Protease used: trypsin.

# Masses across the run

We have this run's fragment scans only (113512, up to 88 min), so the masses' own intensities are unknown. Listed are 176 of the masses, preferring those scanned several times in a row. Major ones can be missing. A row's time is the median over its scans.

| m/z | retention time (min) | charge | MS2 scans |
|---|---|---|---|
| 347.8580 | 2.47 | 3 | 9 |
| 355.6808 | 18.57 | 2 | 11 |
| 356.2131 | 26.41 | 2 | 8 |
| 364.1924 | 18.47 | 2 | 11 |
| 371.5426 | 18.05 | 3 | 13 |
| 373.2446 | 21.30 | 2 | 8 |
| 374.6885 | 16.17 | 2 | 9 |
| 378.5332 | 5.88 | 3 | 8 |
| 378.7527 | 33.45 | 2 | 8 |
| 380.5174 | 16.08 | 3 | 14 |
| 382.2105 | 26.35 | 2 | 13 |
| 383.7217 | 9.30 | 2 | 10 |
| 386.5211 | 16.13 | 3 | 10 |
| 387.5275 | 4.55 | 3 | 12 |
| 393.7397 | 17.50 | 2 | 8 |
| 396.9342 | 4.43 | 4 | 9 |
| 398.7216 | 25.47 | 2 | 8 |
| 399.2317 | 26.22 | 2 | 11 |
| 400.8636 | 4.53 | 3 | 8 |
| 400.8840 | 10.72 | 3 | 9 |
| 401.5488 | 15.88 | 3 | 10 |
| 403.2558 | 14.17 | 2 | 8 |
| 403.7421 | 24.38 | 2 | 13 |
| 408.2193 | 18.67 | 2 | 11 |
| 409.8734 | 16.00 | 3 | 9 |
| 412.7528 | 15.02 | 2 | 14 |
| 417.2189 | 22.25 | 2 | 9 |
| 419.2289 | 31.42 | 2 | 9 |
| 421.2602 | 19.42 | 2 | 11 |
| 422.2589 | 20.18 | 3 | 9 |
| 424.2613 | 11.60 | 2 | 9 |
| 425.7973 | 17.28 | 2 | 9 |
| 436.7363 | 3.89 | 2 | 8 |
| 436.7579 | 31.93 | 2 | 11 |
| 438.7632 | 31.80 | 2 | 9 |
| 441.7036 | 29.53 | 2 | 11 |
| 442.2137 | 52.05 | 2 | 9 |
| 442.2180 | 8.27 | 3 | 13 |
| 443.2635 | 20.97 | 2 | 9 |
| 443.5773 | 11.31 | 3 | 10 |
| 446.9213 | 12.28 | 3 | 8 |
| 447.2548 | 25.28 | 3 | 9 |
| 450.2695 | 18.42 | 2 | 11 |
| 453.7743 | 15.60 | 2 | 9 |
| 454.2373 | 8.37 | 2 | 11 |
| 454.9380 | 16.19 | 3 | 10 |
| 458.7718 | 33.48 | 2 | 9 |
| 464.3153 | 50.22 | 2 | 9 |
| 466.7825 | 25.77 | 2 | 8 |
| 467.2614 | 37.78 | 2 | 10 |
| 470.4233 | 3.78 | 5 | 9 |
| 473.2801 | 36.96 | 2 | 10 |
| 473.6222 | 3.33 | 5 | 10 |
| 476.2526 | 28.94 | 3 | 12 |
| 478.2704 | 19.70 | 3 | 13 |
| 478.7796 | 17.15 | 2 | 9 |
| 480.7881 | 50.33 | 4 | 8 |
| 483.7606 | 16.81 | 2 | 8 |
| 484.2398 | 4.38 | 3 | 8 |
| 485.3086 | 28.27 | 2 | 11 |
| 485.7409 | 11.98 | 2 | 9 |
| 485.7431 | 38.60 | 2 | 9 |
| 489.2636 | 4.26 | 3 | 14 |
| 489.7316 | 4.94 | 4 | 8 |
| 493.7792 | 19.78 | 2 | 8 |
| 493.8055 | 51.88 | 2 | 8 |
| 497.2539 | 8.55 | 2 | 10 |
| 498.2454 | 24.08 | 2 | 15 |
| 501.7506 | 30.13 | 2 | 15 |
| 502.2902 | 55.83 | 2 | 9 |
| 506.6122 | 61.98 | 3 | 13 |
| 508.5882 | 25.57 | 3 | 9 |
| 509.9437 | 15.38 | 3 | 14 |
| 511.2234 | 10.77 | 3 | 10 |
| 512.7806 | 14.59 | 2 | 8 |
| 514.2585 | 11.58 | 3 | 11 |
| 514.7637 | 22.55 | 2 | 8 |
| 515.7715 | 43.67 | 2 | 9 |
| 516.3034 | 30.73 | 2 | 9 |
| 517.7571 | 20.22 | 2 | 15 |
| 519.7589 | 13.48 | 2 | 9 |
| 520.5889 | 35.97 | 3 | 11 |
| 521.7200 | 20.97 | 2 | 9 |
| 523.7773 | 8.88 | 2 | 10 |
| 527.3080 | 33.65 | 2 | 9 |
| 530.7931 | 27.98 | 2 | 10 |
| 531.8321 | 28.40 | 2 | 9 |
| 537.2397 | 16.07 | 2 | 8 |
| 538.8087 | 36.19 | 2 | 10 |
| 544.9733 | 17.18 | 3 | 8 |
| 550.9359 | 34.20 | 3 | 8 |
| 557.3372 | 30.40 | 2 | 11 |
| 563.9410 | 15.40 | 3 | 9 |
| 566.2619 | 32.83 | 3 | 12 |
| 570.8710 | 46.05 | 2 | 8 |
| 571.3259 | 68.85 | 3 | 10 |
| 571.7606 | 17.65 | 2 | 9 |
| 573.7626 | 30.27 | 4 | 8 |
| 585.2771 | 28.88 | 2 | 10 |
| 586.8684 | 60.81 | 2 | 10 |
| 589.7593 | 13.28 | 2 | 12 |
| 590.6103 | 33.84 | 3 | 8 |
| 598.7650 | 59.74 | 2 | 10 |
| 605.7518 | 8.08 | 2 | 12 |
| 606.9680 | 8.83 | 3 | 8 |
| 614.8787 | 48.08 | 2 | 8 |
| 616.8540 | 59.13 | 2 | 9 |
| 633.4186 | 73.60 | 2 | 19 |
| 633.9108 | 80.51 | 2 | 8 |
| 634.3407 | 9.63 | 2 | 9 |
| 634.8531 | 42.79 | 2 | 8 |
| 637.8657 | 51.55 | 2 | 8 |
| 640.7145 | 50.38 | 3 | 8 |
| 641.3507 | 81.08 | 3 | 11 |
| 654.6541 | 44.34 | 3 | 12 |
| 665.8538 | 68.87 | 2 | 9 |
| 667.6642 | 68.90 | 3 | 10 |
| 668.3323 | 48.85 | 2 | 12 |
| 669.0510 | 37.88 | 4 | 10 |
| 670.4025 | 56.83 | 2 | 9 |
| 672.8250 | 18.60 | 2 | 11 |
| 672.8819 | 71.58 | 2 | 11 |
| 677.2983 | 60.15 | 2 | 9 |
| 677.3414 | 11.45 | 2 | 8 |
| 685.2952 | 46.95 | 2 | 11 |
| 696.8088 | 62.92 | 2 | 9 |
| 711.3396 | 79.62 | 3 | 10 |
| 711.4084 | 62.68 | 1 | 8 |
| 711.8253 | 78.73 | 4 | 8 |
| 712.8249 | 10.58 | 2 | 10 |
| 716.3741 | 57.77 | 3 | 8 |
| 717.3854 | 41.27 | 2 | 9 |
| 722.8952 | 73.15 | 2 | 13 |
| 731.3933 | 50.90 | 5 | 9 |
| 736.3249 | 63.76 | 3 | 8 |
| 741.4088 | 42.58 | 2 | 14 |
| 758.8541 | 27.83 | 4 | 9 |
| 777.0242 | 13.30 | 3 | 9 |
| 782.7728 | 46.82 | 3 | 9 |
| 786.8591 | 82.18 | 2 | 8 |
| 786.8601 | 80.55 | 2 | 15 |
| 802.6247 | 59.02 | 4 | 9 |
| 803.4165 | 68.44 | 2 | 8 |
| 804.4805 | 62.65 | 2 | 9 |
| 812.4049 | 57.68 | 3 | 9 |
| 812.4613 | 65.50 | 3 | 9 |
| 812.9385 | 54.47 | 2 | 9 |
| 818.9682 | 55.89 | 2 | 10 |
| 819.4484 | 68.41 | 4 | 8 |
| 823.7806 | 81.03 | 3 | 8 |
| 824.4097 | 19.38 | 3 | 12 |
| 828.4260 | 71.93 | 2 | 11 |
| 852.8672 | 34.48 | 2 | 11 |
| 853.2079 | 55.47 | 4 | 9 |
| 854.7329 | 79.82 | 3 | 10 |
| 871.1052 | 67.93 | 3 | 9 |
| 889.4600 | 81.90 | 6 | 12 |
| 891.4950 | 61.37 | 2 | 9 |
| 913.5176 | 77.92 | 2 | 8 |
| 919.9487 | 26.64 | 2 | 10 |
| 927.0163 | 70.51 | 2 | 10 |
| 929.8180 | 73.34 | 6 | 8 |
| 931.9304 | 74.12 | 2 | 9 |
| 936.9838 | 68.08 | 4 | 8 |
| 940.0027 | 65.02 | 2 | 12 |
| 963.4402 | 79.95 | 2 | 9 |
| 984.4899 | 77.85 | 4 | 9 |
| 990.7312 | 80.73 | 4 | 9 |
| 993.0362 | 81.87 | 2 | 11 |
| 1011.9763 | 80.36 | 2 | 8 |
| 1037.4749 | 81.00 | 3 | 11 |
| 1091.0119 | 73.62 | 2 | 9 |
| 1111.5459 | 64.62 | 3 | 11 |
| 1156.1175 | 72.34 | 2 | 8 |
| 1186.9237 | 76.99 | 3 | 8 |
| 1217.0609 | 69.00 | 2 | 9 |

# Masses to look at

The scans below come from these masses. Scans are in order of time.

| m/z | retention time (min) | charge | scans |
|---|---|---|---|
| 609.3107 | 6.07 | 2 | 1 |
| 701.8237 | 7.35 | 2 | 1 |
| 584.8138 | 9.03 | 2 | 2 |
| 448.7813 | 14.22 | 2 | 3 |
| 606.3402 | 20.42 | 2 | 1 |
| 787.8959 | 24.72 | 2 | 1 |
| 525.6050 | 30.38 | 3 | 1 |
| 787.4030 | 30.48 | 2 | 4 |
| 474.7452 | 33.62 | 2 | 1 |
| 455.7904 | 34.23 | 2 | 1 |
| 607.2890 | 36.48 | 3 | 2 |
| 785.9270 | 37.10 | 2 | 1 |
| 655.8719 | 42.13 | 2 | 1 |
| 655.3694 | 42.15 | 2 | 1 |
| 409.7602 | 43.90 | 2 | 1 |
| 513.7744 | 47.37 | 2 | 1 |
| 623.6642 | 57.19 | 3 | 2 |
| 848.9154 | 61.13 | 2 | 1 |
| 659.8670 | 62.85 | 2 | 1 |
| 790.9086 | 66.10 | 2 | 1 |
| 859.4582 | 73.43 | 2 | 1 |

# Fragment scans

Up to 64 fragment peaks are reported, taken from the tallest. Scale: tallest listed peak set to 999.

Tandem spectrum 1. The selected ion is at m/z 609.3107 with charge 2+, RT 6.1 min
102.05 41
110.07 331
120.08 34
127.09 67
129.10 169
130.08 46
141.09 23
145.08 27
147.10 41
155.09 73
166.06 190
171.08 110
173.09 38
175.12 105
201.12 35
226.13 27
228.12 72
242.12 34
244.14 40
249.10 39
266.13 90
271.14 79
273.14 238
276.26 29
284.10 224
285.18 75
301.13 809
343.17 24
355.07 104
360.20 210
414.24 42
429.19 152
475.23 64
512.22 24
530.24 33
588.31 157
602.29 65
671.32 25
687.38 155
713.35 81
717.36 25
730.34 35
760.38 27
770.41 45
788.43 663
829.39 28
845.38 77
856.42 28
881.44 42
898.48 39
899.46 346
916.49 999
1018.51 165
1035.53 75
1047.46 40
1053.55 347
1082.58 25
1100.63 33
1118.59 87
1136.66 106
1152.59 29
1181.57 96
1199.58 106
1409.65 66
Candidates:
* YHQTGDLGGLR with an M+1 precursor | 0.99
Fragment annotation:
imm. H 110.07
y1 175.12
int. HQ 266.13
a2 273.14
b2 301.13
b3 429.19
b4-18 512.22
b4 530.24
y7 687.38
y8 788.43
y9-18 898.48
y9-17 899.46
y9 916.49
y10-18 1035.53
y10 1053.55

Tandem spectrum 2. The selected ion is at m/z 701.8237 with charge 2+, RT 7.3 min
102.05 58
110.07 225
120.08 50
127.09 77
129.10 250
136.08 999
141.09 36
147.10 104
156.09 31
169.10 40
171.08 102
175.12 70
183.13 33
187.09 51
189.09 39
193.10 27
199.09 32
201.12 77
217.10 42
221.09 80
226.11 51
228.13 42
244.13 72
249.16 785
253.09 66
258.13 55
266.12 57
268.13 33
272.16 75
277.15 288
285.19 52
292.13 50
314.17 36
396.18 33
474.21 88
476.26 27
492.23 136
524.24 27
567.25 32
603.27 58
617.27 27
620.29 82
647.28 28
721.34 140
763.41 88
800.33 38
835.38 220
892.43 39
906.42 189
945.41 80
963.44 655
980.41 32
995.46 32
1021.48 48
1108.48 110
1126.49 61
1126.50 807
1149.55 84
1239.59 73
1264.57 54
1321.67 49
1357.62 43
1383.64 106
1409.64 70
Candidates:
* YLYGANTQSEEK | 0.99
Fragment annotation:
imm. E 102.05
imm. Y 136.08
int. YG-28 193.10
int. YG 221.09
a2 249.16
b2 277.15
int. YGA 292.13
y4 492.23
y5-17 603.27
y5 620.29
y6 721.34
y7 835.38
y8 906.42
y9 963.44
y10 1126.50
y11 1239.59

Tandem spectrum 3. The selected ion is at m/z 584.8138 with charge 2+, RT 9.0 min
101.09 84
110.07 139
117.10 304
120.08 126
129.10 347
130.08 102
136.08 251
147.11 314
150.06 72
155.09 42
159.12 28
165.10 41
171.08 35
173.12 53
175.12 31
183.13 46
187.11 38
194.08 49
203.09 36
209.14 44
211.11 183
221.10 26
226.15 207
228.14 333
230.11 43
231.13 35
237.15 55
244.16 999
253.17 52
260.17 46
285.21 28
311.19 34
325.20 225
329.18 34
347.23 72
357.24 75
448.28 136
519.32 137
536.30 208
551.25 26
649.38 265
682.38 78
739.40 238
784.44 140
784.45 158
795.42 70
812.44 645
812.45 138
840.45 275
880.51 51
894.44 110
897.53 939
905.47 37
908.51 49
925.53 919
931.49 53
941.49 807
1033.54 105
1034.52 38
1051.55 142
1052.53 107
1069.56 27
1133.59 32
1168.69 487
Candidates:
* VQTTGYATSLK | 0.99
Fragment annotation:
imm. Y 136.08
y1 147.11
b2-17 211.11
b2 228.14
b3 329.18
y3 347.23
y4 448.28
y5 519.32
y6 682.38
y7 739.40
y8 840.45
y9 941.49
y10-18 1051.55
y10-17 1052.53
y10 1069.56

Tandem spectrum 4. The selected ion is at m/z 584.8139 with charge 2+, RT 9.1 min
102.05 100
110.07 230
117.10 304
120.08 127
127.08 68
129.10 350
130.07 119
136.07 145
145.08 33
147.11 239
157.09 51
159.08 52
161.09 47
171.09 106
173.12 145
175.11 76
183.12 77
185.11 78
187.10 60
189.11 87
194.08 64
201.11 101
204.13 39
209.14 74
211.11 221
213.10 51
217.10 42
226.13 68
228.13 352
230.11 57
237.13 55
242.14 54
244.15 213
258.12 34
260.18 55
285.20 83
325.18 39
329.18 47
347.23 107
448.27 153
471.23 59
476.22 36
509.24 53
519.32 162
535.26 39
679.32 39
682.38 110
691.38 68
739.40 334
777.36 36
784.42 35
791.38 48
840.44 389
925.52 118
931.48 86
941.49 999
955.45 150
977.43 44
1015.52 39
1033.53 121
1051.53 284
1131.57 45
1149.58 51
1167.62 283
The same precursor as scan 3 and at about the same time. Shared peaks include that scan's b3, y3, y4, y5, y6, y7, y8 and y9.
Candidates:
* VQTTGYATSLK | 0.99
Fragment annotation:
imm. Y 136.07
b2-17 211.11
b2 228.13
int. QT 230.11
b3 329.18
y3 347.23
y4 448.27
y5 519.32
y6 682.38
y7 739.40
y8 840.44
y9 941.49
y10-18 1051.53

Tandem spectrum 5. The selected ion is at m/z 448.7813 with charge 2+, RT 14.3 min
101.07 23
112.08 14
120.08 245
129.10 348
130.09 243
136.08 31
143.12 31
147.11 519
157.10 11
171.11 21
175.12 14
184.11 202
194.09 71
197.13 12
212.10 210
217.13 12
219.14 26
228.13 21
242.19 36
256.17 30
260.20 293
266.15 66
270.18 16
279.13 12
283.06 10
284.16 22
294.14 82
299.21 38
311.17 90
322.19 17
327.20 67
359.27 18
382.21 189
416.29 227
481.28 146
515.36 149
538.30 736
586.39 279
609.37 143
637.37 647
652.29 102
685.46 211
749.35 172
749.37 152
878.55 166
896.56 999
Candidates:
* [-17.0265]-QAKNIVLK | 0.50
Fragment annotation:
imm. Q 101.07
y1-17 130.09
y1 147.11
int. NI 228.13
y2-18 242.19
y2 260.20
b3-17 294.14
b3 311.17
int. NIV 327.20
y3 359.27
b5 538.30
y5 586.39
a6 609.37
b6 637.37
precursor 896.56

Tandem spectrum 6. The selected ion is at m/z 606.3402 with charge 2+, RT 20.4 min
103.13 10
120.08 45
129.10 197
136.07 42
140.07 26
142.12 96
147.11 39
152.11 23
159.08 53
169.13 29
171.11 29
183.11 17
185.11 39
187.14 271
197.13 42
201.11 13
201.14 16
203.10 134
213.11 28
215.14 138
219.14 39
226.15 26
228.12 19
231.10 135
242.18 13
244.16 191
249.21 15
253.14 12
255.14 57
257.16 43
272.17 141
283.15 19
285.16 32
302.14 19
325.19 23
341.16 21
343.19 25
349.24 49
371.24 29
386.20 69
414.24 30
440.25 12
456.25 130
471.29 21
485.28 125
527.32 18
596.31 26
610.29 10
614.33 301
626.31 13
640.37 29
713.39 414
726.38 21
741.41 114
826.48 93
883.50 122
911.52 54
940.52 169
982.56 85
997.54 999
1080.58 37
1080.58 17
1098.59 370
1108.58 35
Candidates:
* ITGGGLVENVPR | 0.99
Fragment annotation:
a2 187.14
b2-18 197.13
b2 215.14
a3 244.16
y2-17 255.14
y2 272.17
int. GGGL 285.16
y3 371.24
b5 386.20
int. LVEN 456.25
y4 485.28
y5-18 596.31
y5 614.33
y6 713.39
y7 826.48
y8 883.50
y10 997.54
y11-18 1080.58
y11 1098.59

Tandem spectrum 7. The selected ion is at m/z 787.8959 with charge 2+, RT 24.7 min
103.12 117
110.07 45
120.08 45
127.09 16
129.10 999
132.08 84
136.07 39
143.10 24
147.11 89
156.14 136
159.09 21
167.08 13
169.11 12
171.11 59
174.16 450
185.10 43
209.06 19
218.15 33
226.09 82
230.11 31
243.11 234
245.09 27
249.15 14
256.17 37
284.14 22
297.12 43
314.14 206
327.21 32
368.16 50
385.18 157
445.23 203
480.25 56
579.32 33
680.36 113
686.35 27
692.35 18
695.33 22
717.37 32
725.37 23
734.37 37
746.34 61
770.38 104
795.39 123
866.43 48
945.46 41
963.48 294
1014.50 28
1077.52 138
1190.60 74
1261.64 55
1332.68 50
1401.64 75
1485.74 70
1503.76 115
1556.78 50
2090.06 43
Candidates:
* NQAAINPAN[+0.9840]TVFDAK | 0.99
Fragment annotation:
imm. F 120.08
y1-18 129.10
y1 147.11
y2 218.15
b3-17 297.12
b3 314.14
b4-17 368.16
b4 385.18
y4 480.25
y5 579.32
y6 680.36
y7 795.39
y8 866.43
y9-18 945.46
y9 963.48
y10 1077.52
y11 1190.60
y12 1261.64
y13 1332.68

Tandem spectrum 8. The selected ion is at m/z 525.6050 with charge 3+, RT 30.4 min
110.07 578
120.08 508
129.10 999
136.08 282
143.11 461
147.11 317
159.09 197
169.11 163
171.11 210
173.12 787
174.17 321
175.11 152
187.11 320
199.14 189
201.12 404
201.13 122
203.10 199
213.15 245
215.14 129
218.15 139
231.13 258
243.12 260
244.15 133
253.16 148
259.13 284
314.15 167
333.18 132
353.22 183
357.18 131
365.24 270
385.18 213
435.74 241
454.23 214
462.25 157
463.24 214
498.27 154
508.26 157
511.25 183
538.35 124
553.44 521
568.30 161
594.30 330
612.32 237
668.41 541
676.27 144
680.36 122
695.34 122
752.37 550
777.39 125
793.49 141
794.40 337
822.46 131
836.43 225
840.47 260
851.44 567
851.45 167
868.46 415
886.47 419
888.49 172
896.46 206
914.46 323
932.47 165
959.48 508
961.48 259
Candidates:
* NQAAINPANTVFDAK with an M+1 precursor | 0.99
Fragment annotation:
imm. F 120.08
y2-17 201.12
y2 218.15
b3 314.15
y3 333.18
b4 385.18
b5 498.27
b6-18 594.30
b6 612.32
y6 680.36
y7-17 777.39
y7 794.40

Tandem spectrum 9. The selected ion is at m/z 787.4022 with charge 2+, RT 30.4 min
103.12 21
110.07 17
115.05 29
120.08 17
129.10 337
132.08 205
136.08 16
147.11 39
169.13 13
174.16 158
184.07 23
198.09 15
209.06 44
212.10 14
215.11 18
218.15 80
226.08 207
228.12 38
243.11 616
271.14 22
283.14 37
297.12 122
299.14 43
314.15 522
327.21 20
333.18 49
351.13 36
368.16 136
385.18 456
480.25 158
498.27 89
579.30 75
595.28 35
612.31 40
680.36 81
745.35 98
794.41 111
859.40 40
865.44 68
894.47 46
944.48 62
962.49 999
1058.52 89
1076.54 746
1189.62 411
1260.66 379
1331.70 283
Compared with scan 7, the neutral mass is about 0.99 Da lighter. Recurring here: scan 7's b3, b4, y1, y2, y4 and y6. Moved by the same mass: that scan's y7 to 794.41, y8 to 865.44, y9 to 962.49, y10 to 1076.54, y11 to 1189.62.
Candidates:
* NQAAINPANTVFDAK | 0.99
Fragment annotation:
imm. F 120.08
y1-18 129.10
y1 147.11
int. NP 212.10
a2 215.11
y2 218.15
b2-17 226.08
b2 243.11
int. QAA 271.14
int. NPA 283.14
b3-17 297.12
b3 314.15
y3 333.18
b4-17 368.16
b4 385.18
y4 480.25
b5 498.27
b6-17 595.28
b6 612.31
y6 680.36
y7 794.41
y8 865.44
y9-18 944.48
y9 962.49
y10-18 1058.52
y10 1076.54
y11 1189.62
y12 1260.66
y13 1331.70

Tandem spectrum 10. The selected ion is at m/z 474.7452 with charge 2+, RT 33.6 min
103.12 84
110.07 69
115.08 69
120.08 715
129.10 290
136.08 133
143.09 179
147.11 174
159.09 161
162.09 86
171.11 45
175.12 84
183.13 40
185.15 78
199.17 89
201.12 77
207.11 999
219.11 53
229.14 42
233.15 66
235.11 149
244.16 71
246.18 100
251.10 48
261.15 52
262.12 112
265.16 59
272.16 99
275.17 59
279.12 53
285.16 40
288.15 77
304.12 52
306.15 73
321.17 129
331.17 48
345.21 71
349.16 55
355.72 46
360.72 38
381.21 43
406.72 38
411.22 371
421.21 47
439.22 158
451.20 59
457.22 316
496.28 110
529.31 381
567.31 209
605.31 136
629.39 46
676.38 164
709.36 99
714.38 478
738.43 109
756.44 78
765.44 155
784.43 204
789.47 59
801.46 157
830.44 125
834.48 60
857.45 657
Candidates:
* SFFASYVK | 0.98
Fragment annotation:
imm. F 120.08
y1-18 129.10
imm. Y 136.08
y1 147.11
a2 207.11
y2 246.18
int. FAS 306.15
int. ASYV 421.21
y4 496.28
y5 567.31
y6 714.38

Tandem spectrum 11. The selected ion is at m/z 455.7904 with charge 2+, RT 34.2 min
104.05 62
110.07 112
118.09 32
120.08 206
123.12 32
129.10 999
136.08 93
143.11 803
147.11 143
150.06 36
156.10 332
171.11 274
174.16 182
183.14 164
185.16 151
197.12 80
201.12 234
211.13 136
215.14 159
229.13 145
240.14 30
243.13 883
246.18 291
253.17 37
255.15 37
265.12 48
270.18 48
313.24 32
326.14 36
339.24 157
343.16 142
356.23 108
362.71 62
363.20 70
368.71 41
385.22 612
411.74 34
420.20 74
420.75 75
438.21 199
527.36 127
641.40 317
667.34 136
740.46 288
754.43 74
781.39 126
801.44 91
Candidates:
* GLVNAPIKV | 0.99
Fragment annotation:
y1 118.09
b2 171.11
y2 246.18
b3 270.18
y5 527.36
y6 641.40
y7 740.46

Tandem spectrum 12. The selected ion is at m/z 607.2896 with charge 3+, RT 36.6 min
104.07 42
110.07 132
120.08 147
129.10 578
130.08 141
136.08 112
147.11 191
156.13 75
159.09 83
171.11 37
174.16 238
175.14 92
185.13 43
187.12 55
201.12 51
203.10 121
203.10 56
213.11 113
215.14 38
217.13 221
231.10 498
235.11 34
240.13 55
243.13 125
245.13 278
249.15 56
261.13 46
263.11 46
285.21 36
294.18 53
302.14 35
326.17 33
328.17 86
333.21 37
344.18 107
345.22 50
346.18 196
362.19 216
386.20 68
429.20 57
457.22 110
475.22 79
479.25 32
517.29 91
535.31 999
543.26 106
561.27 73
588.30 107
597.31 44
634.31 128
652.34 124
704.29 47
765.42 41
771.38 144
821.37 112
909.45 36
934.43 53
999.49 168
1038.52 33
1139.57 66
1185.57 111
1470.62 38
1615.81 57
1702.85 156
Candidates:
* KEDFDSVVEHWDSVK | 0.90
Fragment annotation:
imm. H 110.07
imm. F 120.08
y1-18 129.10
y1 147.11
imm. W 159.09
y3 333.21
y6^2+ 386.20
y5 634.31
b6-18 704.29
y6 771.38
b7 821.37
y8 999.49
y10 1185.57
b12-17 1470.62

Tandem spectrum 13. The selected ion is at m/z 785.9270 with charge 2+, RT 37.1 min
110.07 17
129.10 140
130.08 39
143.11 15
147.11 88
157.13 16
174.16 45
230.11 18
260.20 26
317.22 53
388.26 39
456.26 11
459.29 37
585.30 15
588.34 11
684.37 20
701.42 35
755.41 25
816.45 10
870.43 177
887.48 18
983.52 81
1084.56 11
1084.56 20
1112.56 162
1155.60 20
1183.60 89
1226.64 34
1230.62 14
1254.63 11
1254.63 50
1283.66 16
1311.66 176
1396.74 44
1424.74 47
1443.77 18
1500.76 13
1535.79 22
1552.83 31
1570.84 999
Candidates:
* AIRDEVADLEAAGIK | 0.99
Fragment annotation:
y1-18 129.10
y1 147.11
a2 157.13
y2 260.20
y3 317.22
y4 388.26
b4 456.26
y5 459.29
b5 585.30
y6 588.34
b6 684.37
y7 701.42
b7 755.41
y8 816.45
b8 870.43
y9 887.48
b9 983.52
a10 1084.56
b10 1112.56
a11 1155.60
b11 1183.60
a12 1226.64
y12 1230.62
b12 1254.63
a13 1283.66
b13 1311.66
a14 1396.74
b14 1424.74
precursor 1570.84

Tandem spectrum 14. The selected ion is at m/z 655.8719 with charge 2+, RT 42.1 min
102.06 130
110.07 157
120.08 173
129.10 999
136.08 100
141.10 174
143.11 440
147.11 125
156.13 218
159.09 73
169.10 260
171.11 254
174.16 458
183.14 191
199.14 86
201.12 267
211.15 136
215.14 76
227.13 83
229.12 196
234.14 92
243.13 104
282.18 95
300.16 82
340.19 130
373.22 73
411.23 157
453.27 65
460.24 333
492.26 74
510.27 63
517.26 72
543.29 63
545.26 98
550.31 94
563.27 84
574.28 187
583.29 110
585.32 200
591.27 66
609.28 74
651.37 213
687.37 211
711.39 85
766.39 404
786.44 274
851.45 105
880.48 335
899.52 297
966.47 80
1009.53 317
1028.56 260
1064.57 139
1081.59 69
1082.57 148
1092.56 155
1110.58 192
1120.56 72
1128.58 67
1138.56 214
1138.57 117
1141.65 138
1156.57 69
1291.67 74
Candidates:
* APLEIVLNPESK with an M+1 precursor | 0.99
Fragment annotation:
imm. E 102.06
y1-18 129.10
a2 141.10
y1 147.11
b2 169.10
y2 234.14
int. PLE 340.19
b4 411.23
y4 460.24
y5 574.28
y6 687.37
y7 786.44
y8 899.52
y9 1028.56
y10 1141.65

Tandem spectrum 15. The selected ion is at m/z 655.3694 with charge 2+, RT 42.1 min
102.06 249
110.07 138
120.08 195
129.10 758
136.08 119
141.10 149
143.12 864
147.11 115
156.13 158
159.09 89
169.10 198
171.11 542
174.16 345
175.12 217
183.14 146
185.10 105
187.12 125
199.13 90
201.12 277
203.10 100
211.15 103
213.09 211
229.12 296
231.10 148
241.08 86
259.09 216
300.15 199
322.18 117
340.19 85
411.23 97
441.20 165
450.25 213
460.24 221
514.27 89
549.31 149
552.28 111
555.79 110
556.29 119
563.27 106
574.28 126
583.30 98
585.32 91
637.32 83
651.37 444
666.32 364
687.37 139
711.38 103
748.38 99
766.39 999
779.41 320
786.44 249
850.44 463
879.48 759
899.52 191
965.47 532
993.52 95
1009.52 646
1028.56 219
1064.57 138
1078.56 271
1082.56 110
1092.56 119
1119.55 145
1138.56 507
Candidates:
* APLEIVLNPESK | 0.90
Fragment annotation:
imm. E 102.06
y1-18 129.10
a2 141.10
b4 411.23
y4 460.24
y5 574.28
y6 687.37
y7 786.44
y8 899.52
y9 1028.56
Likely interfering peptide: ETLDALNEFTR (2+), giving y1 175.12, b2 231.10, y4 552.28, y5 666.32, y6 779.41, y7 850.44, y8 965.47, y9 1078.56

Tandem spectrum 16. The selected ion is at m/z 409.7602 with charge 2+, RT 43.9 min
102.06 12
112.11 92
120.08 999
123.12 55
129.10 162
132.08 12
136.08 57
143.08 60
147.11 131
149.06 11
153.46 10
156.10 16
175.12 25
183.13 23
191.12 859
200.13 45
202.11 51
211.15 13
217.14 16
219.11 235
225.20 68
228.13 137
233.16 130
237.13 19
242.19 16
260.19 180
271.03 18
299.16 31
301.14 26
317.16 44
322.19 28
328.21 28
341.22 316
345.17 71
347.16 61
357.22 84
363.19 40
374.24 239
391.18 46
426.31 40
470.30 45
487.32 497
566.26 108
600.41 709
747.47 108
Candidates:
* AFILNLK | 0.85
Fragment annotation:
imm. F 120.08
y1 147.11
a2 191.12
b2 219.11
int. LN 228.13
y2-18 242.19
int. ILN 341.22
y3-17 357.22
y3 374.24
y4-17 470.30
y4 487.32
y5 600.41
y6 747.47

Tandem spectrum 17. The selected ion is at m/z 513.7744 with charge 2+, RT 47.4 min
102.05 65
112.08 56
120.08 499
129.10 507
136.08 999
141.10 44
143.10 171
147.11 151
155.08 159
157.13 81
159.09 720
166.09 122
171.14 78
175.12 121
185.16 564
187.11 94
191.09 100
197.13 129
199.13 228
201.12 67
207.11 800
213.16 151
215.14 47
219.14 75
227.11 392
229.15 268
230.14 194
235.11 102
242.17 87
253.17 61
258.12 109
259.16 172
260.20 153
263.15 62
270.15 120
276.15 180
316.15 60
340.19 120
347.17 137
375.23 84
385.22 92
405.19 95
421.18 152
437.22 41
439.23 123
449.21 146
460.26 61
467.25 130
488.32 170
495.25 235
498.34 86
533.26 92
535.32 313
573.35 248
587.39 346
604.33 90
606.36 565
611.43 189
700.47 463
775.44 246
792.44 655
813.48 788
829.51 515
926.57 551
Candidates:
* AYWAFQLK | 0.95
Fragment annotation:
imm. F 120.08
imm. Y 136.08
y1 147.11
imm. W 159.09
a2 207.11
b2 235.11
y2 260.20
int. WAF 405.19
b3 421.18
int. AFQL 460.26
y4 535.32
y5 606.36
y6 792.44
Likely interfering peptide: VPEIVLSLR (2+), giving y1 175.12, b2 197.13, y3 375.23, y4 488.32, y5 587.39, y6 700.47, y7 829.51, y8 926.57

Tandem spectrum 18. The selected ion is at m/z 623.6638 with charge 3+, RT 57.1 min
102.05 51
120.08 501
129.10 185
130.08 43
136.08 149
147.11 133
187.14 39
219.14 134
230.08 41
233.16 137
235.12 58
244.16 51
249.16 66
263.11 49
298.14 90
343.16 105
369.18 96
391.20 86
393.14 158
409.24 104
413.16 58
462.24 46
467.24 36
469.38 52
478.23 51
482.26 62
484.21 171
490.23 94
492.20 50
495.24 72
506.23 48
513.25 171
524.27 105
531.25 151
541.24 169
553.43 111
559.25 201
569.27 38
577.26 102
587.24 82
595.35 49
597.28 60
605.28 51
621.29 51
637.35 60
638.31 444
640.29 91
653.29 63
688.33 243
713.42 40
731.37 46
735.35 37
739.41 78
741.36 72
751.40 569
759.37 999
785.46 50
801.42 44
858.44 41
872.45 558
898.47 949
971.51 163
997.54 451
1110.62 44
Candidates:
* FKDPEAAIVFINDYVK | 0.99
Fragment annotation:
imm. E 102.05
imm. F 120.08
y1-18 129.10
b2-17^2+ 130.08
imm. Y 136.08
y1 147.11
int. ND 230.08
int. PEA 298.14
int. IND 343.16
int. PEAA 369.18
b3 391.20
y3 409.24
int. DPEA 413.16
int. PEAAI 482.26
int. FIND 490.23
y4 524.27
y5-17 621.29
y5 638.31
b6 688.33
a7 731.37
b7-18 741.36
y6 751.40
b7 759.37
b8 872.45
y7 898.47
b9 971.51
y8 997.54
y9 1110.62

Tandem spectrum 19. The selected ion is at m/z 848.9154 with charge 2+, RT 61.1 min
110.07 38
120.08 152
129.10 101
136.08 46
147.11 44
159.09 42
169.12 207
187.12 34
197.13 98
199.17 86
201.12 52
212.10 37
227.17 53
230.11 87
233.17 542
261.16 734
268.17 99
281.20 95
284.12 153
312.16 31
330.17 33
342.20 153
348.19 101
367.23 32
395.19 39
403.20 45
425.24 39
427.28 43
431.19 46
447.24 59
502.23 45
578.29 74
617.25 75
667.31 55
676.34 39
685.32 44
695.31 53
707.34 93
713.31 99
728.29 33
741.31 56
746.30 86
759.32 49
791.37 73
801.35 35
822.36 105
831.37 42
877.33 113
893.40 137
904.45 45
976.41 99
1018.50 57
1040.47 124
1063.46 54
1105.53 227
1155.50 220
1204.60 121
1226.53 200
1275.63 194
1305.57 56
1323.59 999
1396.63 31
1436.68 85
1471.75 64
Candidates:
* IFIPADFADEMVSNK | 0.99
Fragment annotation:
imm. F 120.08
y1 147.11
a2 233.17
b2 261.16
int. PAD 284.12
y3 348.19
int. PADF 431.19
int. PADFA 502.23
y5 578.29
int. PADFAD 617.25
y6 707.34
y7 822.36
y8 893.40
y9 1040.47
y10 1155.50
y11 1226.53
y12-18 1305.57
y12 1323.59
b13 1436.68

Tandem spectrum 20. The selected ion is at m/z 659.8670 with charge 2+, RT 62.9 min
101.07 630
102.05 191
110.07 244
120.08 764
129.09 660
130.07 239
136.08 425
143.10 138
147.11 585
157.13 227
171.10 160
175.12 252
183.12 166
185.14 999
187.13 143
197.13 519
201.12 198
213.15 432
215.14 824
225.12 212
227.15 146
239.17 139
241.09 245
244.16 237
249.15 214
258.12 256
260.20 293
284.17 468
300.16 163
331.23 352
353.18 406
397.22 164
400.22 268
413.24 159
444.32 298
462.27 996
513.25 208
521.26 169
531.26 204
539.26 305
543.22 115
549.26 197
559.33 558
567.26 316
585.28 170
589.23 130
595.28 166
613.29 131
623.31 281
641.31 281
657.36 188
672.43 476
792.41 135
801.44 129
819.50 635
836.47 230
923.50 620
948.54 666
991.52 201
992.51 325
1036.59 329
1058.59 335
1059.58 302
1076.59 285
Candidates:
* ELQEFLDLAIK | 0.99
Fragment annotation:
imm. Q 101.07
imm. F 120.08
y1 147.11
a2 215.14
b2-18 225.12
y2 260.20
int. DLA 300.16
y3 331.23
b3-18 353.18
int. LDLA 413.24
y4 444.32
y6 672.43
y7 819.50
y8 948.54
y9-18 1058.59
y9-17 1059.58
y9 1076.59

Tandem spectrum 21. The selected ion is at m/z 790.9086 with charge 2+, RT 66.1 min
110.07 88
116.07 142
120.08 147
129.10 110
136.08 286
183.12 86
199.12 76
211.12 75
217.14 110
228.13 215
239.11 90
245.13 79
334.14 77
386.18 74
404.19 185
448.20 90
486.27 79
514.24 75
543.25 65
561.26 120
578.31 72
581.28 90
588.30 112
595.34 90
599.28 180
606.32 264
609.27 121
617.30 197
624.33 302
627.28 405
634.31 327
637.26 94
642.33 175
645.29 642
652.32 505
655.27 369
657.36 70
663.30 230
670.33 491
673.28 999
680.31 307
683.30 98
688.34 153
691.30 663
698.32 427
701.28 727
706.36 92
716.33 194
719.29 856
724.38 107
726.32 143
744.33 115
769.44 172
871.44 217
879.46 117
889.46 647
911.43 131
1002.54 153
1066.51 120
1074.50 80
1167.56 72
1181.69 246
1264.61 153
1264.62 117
Candidates:
* LNTSYIPFLQHTF | 0.75
Fragment annotation:
imm. H 110.07
imm. F 120.08
imm. Y 136.08
b2 228.13
y3-18 386.18
y3 404.19
y4-18 514.24
b5-18 561.26
y7-18 871.44
y7 889.46
y8 1002.54

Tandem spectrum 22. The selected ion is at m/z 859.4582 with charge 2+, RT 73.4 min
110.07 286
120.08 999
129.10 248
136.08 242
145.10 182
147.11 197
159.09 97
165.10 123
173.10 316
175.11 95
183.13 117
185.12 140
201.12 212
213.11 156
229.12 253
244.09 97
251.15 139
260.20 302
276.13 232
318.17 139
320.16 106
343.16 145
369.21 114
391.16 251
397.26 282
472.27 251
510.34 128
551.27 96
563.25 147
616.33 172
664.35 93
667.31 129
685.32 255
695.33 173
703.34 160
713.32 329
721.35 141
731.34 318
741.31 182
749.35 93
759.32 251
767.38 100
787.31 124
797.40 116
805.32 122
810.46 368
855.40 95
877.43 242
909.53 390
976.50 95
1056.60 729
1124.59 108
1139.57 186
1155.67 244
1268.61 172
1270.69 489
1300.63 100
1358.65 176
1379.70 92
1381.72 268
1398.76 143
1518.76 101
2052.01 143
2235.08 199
Candidates:
* TAFQDVFVNWLHIK | 0.99
Fragment annotation:
imm. H 110.07
imm. F 120.08
a2 145.10
y1 147.11
int. QD 244.09
int. LH 251.15
y2 260.20
int. FQ 276.13
b3 320.16
int. QDV 343.16
int. FQD 391.16
y3 397.26
y4 510.34
int. NWLH 551.27
b5 563.25
b12-17^2+ 721.35
y6 810.46
y7 909.53
y8 1056.60
y9 1155.67
y10 1270.69
y11-17 1381.72
y11 1398.76

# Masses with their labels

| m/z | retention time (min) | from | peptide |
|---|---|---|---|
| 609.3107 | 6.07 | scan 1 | YHQTGDLGGLR with an M+1 precursor |
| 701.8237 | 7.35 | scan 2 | YLYGANTQSEEK |
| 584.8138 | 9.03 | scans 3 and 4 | VQTTGYATSLK |
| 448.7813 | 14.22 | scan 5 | [-17.0265]-QAKNIVLK (uncertain) |
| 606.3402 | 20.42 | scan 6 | ITGGGLVENVPR |
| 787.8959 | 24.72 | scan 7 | NQAAINPAN[+0.9840]TVFDAK |
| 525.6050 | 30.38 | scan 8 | NQAAINPANTVFDAK with an M+1 precursor |
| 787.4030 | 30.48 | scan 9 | NQAAINPANTVFDAK |
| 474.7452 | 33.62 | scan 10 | SFFASYVK |
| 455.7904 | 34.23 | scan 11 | GLVNAPIKV |
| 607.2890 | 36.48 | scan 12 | KEDFDSVVEHWDSVK |
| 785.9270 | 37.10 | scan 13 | AIRDEVADLEAAGIK |
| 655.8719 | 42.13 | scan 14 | APLEIVLNPESK with an M+1 precursor |
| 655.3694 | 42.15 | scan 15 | APLEIVLNPESK |
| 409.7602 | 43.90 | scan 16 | AFILNLK |
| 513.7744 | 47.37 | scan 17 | AYWAFQLK |
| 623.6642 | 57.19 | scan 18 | FKDPEAAIVFINDYVK |
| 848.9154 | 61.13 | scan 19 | IFIPADFADEMVSNK |
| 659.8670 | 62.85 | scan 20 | ELQEFLDLAIK |
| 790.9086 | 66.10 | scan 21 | LNTSYIPFLQHTF (uncertain) |
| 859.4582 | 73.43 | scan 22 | TAFQDVFVNWLHIK |